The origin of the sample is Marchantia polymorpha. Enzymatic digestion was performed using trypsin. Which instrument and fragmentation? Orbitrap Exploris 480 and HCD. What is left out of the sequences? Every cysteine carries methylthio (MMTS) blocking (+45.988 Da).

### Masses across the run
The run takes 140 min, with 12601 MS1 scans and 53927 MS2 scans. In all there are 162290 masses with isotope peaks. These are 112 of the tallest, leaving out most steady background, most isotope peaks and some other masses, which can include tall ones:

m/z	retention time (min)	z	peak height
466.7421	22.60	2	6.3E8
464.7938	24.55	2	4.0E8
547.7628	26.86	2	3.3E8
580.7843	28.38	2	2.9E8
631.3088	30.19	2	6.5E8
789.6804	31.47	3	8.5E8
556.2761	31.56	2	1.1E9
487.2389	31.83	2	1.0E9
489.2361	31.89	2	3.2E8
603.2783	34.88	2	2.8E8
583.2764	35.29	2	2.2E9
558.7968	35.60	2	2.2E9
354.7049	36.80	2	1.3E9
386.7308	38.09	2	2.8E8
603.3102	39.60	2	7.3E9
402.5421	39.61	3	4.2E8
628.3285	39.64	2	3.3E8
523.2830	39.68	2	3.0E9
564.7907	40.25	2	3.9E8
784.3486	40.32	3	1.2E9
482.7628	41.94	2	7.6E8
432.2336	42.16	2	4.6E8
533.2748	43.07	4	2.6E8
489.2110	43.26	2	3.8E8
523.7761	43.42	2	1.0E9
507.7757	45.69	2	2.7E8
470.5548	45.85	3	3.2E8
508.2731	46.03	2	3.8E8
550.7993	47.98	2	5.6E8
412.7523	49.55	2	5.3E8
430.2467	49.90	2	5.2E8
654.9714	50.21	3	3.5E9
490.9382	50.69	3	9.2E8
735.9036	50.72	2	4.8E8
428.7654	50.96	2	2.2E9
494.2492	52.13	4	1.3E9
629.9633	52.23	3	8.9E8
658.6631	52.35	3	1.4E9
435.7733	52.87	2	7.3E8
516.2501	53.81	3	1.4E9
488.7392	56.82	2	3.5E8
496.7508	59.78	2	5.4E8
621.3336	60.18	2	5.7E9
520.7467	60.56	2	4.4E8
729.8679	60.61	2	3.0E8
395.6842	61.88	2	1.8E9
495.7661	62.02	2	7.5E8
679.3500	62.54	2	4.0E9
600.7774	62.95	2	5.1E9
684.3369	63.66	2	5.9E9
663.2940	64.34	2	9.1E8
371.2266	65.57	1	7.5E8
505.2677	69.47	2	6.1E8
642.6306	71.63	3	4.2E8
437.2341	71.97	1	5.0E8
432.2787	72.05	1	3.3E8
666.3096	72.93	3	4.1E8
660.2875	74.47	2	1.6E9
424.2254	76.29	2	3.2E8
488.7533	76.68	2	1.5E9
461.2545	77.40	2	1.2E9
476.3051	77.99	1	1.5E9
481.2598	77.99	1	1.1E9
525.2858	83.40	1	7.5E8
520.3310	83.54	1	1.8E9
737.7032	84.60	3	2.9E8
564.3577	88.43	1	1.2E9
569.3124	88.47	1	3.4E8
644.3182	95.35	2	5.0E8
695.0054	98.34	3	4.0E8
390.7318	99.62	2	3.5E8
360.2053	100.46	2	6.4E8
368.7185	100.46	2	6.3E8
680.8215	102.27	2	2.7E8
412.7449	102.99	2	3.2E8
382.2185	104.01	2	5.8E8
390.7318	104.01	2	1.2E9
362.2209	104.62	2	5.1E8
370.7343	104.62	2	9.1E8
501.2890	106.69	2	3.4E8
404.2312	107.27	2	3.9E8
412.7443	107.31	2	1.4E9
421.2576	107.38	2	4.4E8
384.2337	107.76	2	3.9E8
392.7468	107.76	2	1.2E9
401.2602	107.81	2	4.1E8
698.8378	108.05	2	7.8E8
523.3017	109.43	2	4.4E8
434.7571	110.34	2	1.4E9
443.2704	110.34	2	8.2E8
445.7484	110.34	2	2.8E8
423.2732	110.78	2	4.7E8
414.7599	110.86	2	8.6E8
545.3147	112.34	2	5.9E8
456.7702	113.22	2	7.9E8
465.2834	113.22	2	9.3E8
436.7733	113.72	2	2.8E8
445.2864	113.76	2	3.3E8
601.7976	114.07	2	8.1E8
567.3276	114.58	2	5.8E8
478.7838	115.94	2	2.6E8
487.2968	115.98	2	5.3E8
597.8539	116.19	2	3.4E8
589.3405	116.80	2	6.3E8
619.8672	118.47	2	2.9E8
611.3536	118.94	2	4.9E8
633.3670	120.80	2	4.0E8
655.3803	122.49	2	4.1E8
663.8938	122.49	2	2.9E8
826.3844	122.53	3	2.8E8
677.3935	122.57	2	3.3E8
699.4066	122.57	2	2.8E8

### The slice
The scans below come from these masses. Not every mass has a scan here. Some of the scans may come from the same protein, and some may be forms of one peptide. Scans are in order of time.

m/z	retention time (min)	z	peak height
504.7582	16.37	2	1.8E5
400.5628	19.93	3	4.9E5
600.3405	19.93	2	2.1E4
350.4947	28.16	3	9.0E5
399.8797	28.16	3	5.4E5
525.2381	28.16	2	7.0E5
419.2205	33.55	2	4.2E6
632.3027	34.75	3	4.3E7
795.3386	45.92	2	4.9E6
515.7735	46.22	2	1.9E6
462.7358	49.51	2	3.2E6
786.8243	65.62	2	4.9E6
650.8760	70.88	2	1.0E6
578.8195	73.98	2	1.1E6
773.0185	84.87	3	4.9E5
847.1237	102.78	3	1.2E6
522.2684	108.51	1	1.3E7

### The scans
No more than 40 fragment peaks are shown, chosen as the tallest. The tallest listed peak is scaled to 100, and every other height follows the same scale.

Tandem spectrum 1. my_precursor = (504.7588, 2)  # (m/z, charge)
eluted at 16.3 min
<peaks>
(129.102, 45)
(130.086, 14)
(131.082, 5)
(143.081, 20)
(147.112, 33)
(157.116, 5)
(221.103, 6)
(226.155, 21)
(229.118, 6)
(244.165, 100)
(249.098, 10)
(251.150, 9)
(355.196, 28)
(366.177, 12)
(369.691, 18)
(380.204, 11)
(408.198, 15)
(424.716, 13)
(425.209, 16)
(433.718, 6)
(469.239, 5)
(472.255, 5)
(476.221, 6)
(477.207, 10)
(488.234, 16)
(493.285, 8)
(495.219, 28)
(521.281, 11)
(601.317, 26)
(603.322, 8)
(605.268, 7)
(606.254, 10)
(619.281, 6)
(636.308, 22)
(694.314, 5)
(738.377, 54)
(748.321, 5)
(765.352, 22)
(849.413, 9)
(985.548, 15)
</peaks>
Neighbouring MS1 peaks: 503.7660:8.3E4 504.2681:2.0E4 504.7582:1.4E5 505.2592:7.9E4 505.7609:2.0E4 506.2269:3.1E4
Proposed sequence: AAQHLDEPK
Estimated probability: 99%
From: phosphatidate cytidylyltransferase (AXG93_4421s1180, A0A176WFS4)
Fragment assignments:
y1: 147.112
y2: 244.165
y4: 488.234
y5: 601.317
y6: 738.377
y6²⁺: 369.691
y7²⁺: 433.718
y8²⁺: 469.239
b2: 143.081
b4: 408.198
b5: 521.281
b6: 636.308
b7: 765.352
y1-H2O: 129.102
y1-NH3: 130.086
y2-H2O: 226.155
y3-H2O: 355.196
y7-NH3: 849.413
y7-H2O²⁺: 424.716
y7-NH3²⁺: 425.209
b6-NH3: 619.281
b7-NH3: 748.321
a4: 380.204
a5: 493.285
int LD: 229.118
int HL: 251.150
int HLD: 366.177
int HLDE: 495.219

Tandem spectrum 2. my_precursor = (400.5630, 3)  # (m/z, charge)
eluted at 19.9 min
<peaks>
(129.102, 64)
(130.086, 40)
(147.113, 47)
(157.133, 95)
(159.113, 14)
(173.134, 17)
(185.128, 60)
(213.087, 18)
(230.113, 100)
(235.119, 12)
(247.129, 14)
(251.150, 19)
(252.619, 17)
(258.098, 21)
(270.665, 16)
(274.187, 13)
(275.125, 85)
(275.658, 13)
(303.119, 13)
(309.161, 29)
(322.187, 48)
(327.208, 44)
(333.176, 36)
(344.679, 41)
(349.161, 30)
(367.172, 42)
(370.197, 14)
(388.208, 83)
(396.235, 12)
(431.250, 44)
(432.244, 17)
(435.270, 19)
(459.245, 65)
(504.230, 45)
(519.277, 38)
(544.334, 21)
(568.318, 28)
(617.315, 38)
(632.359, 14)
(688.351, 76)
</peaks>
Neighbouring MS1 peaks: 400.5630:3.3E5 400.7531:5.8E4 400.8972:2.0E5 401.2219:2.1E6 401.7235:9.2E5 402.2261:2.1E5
Proposed sequence: RKPGELSVGEK
Estimated probability: 99%
From: RNA helicase (AXG93_40s1050, A0A176WBM6)
Fragment assignments:
y1: 147.113
y3: 333.176
y4: 432.244
y5: 519.277
y6: 632.359
b5: 568.318
y1-H2O: 129.102
y1-NH3: 130.086
b5-H2O²⁺: 275.658

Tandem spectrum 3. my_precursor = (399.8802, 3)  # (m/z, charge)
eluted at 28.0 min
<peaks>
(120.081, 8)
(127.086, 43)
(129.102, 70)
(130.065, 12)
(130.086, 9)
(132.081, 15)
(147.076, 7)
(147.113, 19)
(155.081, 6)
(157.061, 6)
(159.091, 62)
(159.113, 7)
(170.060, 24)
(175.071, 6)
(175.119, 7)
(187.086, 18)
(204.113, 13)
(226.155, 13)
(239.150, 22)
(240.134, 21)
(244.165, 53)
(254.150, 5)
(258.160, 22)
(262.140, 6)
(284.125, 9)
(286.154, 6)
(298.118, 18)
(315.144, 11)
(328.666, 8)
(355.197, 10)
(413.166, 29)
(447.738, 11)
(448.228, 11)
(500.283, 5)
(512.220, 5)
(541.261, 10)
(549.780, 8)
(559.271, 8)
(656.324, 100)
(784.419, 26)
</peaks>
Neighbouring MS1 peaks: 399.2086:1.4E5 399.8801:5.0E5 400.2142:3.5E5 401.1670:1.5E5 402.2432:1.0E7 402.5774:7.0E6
Proposed sequence: VWQKPGEEPK
Estimated probability: 99%
From: Cysteine proteinase inhibitor (AXG93_3292s1030, A0A176VSA1)
Fragment assignments:
y1: 147.113
y2: 244.165
y5: 559.271
y6: 656.324
y6²⁺: 328.666
y7: 784.419
y9²⁺: 549.780
b2: 286.154
y1-H2O: 129.102
y1-NH3: 130.086
y2-H2O: 226.155
y3-H2O: 355.197
y5-H2O: 541.261
y8-H2O²⁺: 447.738
y8-NH3²⁺: 448.228
a2: 258.160
int PG-CO: 127.086
int PG: 155.081
int PGE: 284.125
int WQ: 315.144
int PGEE: 413.166
imm. W: 159.091

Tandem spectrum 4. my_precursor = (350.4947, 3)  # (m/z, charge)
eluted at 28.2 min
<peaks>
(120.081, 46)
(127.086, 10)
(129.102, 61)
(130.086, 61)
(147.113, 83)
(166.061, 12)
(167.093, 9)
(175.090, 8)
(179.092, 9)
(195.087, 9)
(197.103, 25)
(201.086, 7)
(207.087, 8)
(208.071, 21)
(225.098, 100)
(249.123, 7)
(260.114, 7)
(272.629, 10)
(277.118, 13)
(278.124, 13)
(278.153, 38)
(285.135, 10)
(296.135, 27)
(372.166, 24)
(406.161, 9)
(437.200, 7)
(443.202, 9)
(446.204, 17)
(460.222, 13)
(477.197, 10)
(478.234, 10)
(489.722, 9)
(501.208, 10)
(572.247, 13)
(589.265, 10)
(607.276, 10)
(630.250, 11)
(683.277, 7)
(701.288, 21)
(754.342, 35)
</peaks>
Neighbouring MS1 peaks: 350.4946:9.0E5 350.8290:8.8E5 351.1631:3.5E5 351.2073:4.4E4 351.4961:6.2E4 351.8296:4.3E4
Proposed sequence: ASHFEEAMK
Estimated probability: 99%
From: Uncharacterized protein (Mp_1g02450, A0AAF6AKQ7)
Fragment assignments:
y1: 147.113
y2: 278.153
y4: 478.234
y5: 607.276
y6: 754.342
y7²⁺: 446.204
y8²⁺: 489.722
b3: 296.135
b4: 443.202
b5: 572.247
b6: 701.288
y1-H2O: 129.102
y1-NH3: 130.086
y4-H2O: 460.222
y5-H2O: 589.265
y7-H2O²⁺: 437.200
b3-H2O: 278.124
b6-H2O: 683.277
int SH-CO: 197.103
int EA: 201.086
int SH-H2O: 207.087
int SH: 225.098
int FE-CO: 249.123
int FE: 277.118
int HF: 285.135
int SHF: 372.166
int FEE: 406.161
int FEEA: 477.197
int SHFE: 501.208
imm. F: 120.081

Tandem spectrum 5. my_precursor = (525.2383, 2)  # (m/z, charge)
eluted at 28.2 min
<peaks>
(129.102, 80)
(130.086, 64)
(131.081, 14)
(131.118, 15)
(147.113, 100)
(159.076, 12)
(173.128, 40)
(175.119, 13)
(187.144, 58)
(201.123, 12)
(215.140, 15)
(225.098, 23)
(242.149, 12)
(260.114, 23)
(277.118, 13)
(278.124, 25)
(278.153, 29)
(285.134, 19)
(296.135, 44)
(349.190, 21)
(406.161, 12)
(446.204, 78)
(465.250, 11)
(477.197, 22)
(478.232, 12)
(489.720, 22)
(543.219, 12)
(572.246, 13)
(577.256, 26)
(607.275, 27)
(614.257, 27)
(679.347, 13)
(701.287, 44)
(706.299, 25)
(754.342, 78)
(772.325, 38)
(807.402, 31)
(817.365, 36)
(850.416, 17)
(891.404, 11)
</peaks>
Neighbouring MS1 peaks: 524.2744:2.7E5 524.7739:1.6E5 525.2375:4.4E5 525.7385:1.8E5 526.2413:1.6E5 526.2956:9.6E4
Same neutral mass as scan 4, in a different charge state and at about the same time. Shared peaks include that scan's b6, y1, y2, y4, y5, y6, y7²⁺ and y8²⁺.
Proposed sequence: ASHFEEAMK
Estimated probability: 99%
From: Uncharacterized protein (Mp_1g02450, A0AAF6AKQ7)
Fragment assignments:
y1: 147.113
y2: 278.153
y3: 349.190
y4: 478.232
y5: 607.275
y6: 754.342
y7: 891.404
y7²⁺: 446.204
y8²⁺: 489.720
b2: 159.076
b3: 296.135
b5: 572.246
b6: 701.287
b7: 772.325
y1-H2O: 129.102
y1-NH3: 130.086
b3-H2O: 278.124
a2: 131.081
int SH: 225.098
int FE: 277.118
int HF: 285.134
int FEE: 406.161
int FEEA: 477.197
int HFEE: 543.219

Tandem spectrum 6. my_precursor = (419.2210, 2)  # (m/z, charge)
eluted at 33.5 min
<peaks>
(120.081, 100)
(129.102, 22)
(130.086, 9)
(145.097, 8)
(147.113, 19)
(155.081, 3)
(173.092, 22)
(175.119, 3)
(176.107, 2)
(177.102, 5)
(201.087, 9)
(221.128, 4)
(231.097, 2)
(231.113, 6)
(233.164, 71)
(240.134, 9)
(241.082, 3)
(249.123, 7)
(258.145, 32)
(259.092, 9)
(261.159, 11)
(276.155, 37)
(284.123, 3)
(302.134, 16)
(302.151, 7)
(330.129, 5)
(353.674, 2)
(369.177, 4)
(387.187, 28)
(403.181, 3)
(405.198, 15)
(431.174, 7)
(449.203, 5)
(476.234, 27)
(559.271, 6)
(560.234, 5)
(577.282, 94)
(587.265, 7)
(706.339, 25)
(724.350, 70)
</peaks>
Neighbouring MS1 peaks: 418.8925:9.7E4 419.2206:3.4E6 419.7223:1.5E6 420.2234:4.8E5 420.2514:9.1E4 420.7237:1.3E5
Proposed sequence: IFTAEEK
Estimated probability: 99%
From: 23 kDa subunit of oxygen evolving system of photosystem II (AXG93_509s1060, A0A176W9F6)
Fragment assignments:
y1: 147.113
y2: 276.155
y3: 405.198
y4: 476.234
y5: 577.282
y6: 724.350
b2: 261.159
y1-H2O: 129.102
y1-NH3: 130.086
y2-H2O: 258.145
y3-H2O: 387.187
y5-H2O: 559.271
y6-H2O: 706.339
y6-H2O²⁺: 353.674
a2: 233.164
int TA-CO: 145.097
int TA-H2O: 155.081
int TA: 173.092
int AE: 201.087
int FT-CO: 221.128
int EE-CO: 231.097
int FT-H2O: 231.113
int EE-H2O: 241.082
int FT: 249.123
int EE: 259.092
int TAE-H2O: 284.123
int TAE: 302.134
int AEE: 330.129
int TAEE: 431.174
int FTAE: 449.203
imm. F: 120.081

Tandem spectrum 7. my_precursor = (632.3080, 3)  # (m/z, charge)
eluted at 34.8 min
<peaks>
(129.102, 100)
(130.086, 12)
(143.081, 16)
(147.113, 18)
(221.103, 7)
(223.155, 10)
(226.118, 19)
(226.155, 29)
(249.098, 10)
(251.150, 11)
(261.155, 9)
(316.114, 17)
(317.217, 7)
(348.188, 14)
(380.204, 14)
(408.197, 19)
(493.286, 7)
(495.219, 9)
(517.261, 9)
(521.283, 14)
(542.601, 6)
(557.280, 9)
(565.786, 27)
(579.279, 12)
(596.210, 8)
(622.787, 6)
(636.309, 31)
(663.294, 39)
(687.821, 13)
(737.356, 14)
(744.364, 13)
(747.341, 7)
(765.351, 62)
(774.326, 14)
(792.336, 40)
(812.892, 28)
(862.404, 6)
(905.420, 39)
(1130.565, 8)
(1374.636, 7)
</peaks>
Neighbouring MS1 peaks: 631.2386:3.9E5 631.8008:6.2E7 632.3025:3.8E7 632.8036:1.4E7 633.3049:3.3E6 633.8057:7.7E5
Compared with scan 1, the neutral mass is about 886.40 Da heavier. Recurring here: that scan's b2, b4, b5, b6, b7 and y1. Shifted by that mass, divided by the ion's charge: scan 1's y2 to 1130.565 (y10 here), y4 to 1374.636 (y12 here), y6²⁺ to 812.892 (y14²⁺ here).
Proposed sequence: AAQHLDEPKLEGEESNK
Estimated probability: 99%
From: phosphatidate cytidylyltransferase (AXG93_4421s1180, A0A176WFS4)
Fragment assignments:
y1: 147.113
y2: 261.155
y3: 348.188
y6: 663.294
y7: 792.336
y8: 905.420
y9²⁺: 517.261
y10: 1130.565
y10²⁺: 565.786
y12: 1374.636
y12²⁺: 687.821
y13²⁺: 744.364
y14²⁺: 812.892
b2: 143.081
b4: 408.197
b5: 521.283
b6: 636.309
b7: 765.351
b8: 862.404
y1-H2O: 129.102
y1-NH3: 130.086
y7-H2O: 774.326
y10-NH3²⁺: 557.280
b7-H2O: 747.341
a4: 380.204
a5: 493.286
a7: 737.356
int HL-CO: 223.155
int PK: 226.155
int HL: 251.150
int EGE: 316.114
int HLDE: 495.219

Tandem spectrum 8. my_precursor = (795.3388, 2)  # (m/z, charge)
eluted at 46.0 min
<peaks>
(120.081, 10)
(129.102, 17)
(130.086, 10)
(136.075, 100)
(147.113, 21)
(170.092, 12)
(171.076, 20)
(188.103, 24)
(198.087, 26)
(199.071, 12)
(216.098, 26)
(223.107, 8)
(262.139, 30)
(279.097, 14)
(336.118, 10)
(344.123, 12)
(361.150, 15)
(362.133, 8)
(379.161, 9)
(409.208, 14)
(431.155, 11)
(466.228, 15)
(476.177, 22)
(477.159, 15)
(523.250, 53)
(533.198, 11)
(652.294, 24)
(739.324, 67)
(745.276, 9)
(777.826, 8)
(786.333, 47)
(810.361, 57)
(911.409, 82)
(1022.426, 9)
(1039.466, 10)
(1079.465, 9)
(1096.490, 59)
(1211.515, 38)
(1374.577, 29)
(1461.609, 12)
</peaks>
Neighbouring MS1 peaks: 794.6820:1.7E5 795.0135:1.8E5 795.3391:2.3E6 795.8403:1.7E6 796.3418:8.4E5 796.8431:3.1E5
Proposed sequence: QSYDGQTASEGGFDK
Estimated probability: 99%
From: 23 kDa subunit of oxygen evolving system of photosystem II (AXG93_509s1060, A0A176W9F6)
Fragment assignments:
y1: 147.113
y2: 262.139
y3: 409.208
y4: 466.228
y5: 523.250
y6: 652.294
y7: 739.324
y8: 810.361
y9: 911.409
y10: 1039.466
y11: 1096.490
y12: 1211.515
y13: 1374.577
y14: 1461.609
b2: 216.098
b3: 379.161
y1-H2O: 129.102
y1-NH3: 130.086
y11-NH3: 1079.465
b2-H2O: 198.087
b2-NH3: 199.071
b3-H2O: 361.150
b3-NH3: 362.133
b4-H2O: 476.177
b4-NH3: 477.159
b5-H2O: 533.198
a2: 188.103
precursor-H2O²⁺: 786.333
int YD: 279.097
int YDG: 336.118
imm. F: 120.081
imm. Y: 136.075

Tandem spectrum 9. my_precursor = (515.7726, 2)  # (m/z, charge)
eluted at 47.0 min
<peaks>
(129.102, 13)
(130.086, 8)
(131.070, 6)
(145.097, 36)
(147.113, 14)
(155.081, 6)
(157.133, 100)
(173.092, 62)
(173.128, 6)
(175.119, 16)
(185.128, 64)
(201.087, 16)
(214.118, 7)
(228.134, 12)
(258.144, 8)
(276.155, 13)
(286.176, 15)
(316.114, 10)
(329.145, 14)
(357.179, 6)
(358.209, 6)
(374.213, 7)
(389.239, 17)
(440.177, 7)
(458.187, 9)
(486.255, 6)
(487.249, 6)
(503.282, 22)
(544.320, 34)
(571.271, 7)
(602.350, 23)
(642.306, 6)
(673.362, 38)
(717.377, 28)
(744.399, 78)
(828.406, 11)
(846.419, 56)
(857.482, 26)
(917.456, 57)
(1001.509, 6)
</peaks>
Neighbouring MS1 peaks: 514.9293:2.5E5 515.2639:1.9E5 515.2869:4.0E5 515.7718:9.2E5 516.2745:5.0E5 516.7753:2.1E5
Proposed sequence: LAEDVNLEK
Estimated probability: 99%
From: a variant or close relative of Uncharacterized protein (Mp_1g02450, A0AAF6AKQ7)
Fragment assignments:
y1: 147.113
y2: 276.155
y3: 389.239
y4: 503.282
y5: 602.350
y6: 717.377
y7: 846.419
y8: 917.456
b2: 185.128
b6: 642.306
y1-H2O: 129.102
y1-NH3: 130.086
y2-H2O: 258.144
y4-NH3: 486.255
y7-H2O: 828.406
a2: 157.133
a3: 286.176
int AE-CO: 173.092
int AE: 201.087
int VN: 214.118
int NL: 228.134
int AED: 316.114
int DVN: 329.145
int NLE: 357.179
int EDVN: 458.187

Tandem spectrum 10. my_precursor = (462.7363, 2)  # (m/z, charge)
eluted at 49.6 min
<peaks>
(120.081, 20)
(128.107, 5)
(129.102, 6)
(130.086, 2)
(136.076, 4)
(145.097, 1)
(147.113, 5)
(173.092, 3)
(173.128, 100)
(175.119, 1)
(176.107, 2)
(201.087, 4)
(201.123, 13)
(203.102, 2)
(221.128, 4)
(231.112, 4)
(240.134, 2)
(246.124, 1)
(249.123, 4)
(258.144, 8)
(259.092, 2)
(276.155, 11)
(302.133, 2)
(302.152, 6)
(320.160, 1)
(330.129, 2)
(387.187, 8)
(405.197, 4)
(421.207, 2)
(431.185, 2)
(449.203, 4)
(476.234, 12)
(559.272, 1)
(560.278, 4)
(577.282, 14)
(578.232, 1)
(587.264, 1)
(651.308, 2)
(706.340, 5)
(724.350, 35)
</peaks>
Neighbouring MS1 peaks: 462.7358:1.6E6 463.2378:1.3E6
Compared with scan 6, the neutral mass is about 87.03 Da heavier. Recurring here: that scan's y1, y2, y3, y4, y5 and y6.
Proposed sequence: SIFTAEEK
Estimated probability: 99%
From: 23 kDa subunit of oxygen evolving system of photosystem II (AXG93_509s1060, A0A176W9F6)
Fragment assignments:
y1: 147.113
y2: 276.155
y3: 405.197
y4: 476.234
y5: 577.282
y6: 724.350
b2: 201.123
y1-H2O: 129.102
y1-NH3: 130.086
y2-H2O: 258.144
y3-H2O: 387.187
y5-H2O: 559.272
y6-H2O: 706.340
a2: 173.128
int TA-CO: 145.097
int TA: 173.092
int AE: 201.087
int FT-CO: 221.128
int FT-H2O: 231.112
int FT: 249.123
int EE: 259.092
int TAE: 302.133
int FTA-H2O: 302.152
int FTA: 320.160
int AEE: 330.129
int FTAE: 449.203
imm. F: 120.081

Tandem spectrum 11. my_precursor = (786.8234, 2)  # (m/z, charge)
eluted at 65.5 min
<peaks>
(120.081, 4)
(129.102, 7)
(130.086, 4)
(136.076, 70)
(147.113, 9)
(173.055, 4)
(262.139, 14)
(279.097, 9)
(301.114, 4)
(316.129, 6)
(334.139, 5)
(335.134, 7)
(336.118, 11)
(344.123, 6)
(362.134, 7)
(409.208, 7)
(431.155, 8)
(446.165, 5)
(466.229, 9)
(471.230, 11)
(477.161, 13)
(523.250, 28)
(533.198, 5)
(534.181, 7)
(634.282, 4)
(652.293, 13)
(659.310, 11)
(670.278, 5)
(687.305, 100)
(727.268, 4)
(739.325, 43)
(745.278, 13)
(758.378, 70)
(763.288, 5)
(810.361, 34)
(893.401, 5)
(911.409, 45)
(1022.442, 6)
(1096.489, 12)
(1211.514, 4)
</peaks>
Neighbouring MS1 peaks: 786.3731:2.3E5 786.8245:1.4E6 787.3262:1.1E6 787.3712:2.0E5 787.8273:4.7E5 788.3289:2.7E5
Against scan 8, the neutral mass is about 17.03 Da lighter. Shared peaks include scan 8's y4, y5, y6, y7, y8, y9, y11 and y12. Shifted by that mass: that scan's b3 to 362.134.
Proposed sequence: (pyro)-QSYDGQTASEGGFDK
Estimated probability: 99%
From: 23 kDa subunit of oxygen evolving system of photosystem II (AXG93_509s1060, A0A176W9F6)
Fragment assignments:
y1: 147.113
y2: 262.139
y3: 409.208
y4: 466.229
y5: 523.250
y6: 652.293
y7: 739.325
y8: 810.361
y9: 911.409
y11: 1096.489
y12: 1211.514
b3: 362.134
b4: 477.161
b5: 534.181
b7: 763.288
y1-H2O: 129.102
y1-NH3: 130.086
y6-H2O: 634.282
y9-H2O: 893.401
y10-NH3: 1022.442
b3-H2O: 344.123
b7-H2O: 745.278
a3: 334.139
int DG: 173.055
int YD: 279.097
int DGQ: 301.114
int YDG: 336.118
imm. F: 120.081
imm. Y: 136.076

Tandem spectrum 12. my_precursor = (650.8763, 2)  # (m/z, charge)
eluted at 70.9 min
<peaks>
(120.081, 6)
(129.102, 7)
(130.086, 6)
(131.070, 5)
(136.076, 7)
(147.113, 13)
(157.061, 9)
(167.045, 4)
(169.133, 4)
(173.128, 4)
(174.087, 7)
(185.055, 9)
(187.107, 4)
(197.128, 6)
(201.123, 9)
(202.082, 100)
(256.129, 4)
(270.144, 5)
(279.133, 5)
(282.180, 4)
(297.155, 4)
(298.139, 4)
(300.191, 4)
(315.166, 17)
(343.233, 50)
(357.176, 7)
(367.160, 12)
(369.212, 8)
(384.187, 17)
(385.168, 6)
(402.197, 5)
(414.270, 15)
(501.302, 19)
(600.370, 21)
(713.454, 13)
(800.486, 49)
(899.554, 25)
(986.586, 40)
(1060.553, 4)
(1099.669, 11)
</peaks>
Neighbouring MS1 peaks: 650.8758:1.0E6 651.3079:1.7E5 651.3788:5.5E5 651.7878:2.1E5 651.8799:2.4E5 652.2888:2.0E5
Proposed sequence: SNLSVSIVSAPVK
Estimated probability: 99%
From: 23 kDa subunit of oxygen evolving system of photosystem II (AXG93_509s1060, A0A176W9F6)
Fragment assignments:
y1: 147.113
y3: 343.233
y4: 414.270
y5: 501.302
y6: 600.370
y7: 713.454
y8: 800.486
y9: 899.554
y10: 986.586
y11: 1099.669
b2: 202.082
b3: 315.166
b4: 402.197
y1-H2O: 129.102
y1-NH3: 130.086
b2-NH3: 185.055
b3-H2O: 297.155
b3-NH3: 298.139
b4-H2O: 384.187
b4-NH3: 385.168
a2: 174.087
int PV-CO: 169.133
int LS-CO: 173.128
int SV: 187.107
int PV: 197.128
int LS: 201.123
int SAP: 256.129
int LSV-H2O: 282.180
int LSV: 300.191

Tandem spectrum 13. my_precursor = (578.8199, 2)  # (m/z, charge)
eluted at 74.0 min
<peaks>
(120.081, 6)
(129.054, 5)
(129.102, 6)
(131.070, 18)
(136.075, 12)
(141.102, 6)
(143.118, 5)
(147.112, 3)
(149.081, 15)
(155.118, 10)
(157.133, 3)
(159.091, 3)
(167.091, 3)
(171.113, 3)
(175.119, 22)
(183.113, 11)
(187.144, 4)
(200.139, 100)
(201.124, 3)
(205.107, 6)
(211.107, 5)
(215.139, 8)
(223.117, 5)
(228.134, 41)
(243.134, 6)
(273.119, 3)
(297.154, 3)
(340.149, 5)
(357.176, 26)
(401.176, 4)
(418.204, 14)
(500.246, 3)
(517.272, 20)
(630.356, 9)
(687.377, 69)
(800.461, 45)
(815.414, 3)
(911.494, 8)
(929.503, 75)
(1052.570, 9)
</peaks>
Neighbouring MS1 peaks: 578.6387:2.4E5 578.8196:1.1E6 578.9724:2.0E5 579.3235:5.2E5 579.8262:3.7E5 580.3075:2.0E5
Proposed sequence: NIEIGIVGADR
Estimated probability: 99%
From: Proteasome subunit alpha type (AXG93_3271s1310, A0A176VMP1)
Fragment assignments:
y1: 175.119
y4: 418.204
y5: 517.272
y6: 630.356
y7: 687.377
y8: 800.461
y9: 929.503
b2: 228.134
b3: 357.176
y2-NH3: 273.119
y4-NH3: 401.176
y5-NH3: 500.246
y9-H2O: 911.494
b2-NH3: 211.107
b3-NH3: 340.149
a2: 200.139
int IG-CO: 143.118
int IG: 171.113
int IE-CO: 215.139
int IE: 243.134

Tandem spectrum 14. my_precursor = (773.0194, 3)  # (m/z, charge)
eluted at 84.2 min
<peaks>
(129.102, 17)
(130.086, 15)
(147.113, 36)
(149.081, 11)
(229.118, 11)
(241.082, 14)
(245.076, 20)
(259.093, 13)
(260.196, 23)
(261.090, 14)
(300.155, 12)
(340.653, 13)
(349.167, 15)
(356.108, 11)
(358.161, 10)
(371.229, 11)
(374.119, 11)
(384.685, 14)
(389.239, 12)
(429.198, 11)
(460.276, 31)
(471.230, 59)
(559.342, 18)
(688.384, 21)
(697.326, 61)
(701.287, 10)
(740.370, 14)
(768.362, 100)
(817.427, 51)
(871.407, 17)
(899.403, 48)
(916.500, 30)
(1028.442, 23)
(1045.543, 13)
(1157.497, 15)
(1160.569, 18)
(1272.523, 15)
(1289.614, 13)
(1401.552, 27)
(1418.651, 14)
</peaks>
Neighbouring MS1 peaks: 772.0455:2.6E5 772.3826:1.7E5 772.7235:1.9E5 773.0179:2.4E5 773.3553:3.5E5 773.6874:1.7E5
Proposed sequence: RAENPEAMEEDEVEEVAEIK
Estimated probability: 99%
From: Uncharacterized protein (Mp_1g02450, A0AAF6AKQ7)
Fragment assignments:
y1: 147.113
y2: 260.196
y3: 389.239
y4: 460.276
y5: 559.342
y6: 688.384
y7: 817.427
y8: 916.500
y9: 1045.543
y10: 1160.569
y11: 1289.614
y12: 1418.651
b4: 471.230
b6: 697.326
b6²⁺: 349.167
b7: 768.362
b7²⁺: 384.685
b8: 899.403
b9: 1028.442
b10: 1157.497
b11: 1272.523
b12: 1401.552
b12²⁺: 701.287
y1-H2O: 129.102
y1-NH3: 130.086
y3-H2O: 371.229
b6-NH3²⁺: 340.653
a7: 740.370
a8: 871.407
int EV: 229.118
int EE-H2O: 241.082
int ED: 245.076
int EE: 259.093
int ME: 261.090
int EVA: 300.155
int EED-H2O: 356.108
int EVE: 358.161
int EED: 374.119
int EEVA: 429.198

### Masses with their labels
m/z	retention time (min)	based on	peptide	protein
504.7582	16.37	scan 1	AAQHLDEPK	phosphatidate cytidylyltransferase (A0A176WFS4)
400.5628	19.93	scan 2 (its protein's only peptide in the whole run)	RKPGELSVGEK	RNA helicase (A0A176WBM6) (rests on one peptide)
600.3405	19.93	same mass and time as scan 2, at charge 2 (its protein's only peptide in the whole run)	RKPGELSVGEK	RNA helicase (A0A176WBM6) (rests on one peptide)
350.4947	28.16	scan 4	ASHFEEAMK	Uncharacterized protein (A0AAF6AKQ7)
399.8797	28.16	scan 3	VWQKPGEEPK	Cysteine proteinase inhibitor (A0A176VSA1)
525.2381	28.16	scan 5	ASHFEEAMK	Uncharacterized protein (A0AAF6AKQ7)
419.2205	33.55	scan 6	IFTAEEK	23 kDa subunit of oxygen evolving system of photosystem II (A0A176W9F6)
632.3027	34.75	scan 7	AAQHLDEPKLEGEESNK	phosphatidate cytidylyltransferase (A0A176WFS4)
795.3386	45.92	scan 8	QSYDGQTASEGGFDK	23 kDa subunit of oxygen evolving system of photosystem II (A0A176W9F6)
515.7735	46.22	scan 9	LAEDVNLEK	a variant or close relative of Uncharacterized protein (A0AAF6AKQ7)
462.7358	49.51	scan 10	SIFTAEEK	23 kDa subunit of oxygen evolving system of photosystem II (A0A176W9F6)
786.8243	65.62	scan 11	(pyro)-QSYDGQTASEGGFDK	23 kDa subunit of oxygen evolving system of photosystem II (A0A176W9F6)
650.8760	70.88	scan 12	SNLSVSIVSAPVK	23 kDa subunit of oxygen evolving system of photosystem II (A0A176W9F6)
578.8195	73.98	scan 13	NIEIGIVGADR	Proteasome subunit alpha type (A0A176VMP1)
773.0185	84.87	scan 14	RAENPEAMEEDEVEEVAEIK	Uncharacterized protein (A0AAF6AKQ7)
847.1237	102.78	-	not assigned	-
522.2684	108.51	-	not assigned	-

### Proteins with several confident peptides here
- Scans 1 and 7: 2 peptides of phosphatidate cytidylyltransferase (AXG93_4421s1180, A0A176WFS4). These scans cover residues 157-173 of its 516 residues.
- Scans 4, 5, 9 and 14: 3 peptides of Uncharacterized protein (Mp_1g02450, A0AAF6AKQ7) or of its close relatives.
- Scans 6, 8, 10, 11 and 12: 4 peptides of 23 kDa subunit of oxygen evolving system of photosystem II (AXG93_509s1060, A0A176W9F6). These scans cover residues 278-290, 312-326 and 333-340 of its 407 residues.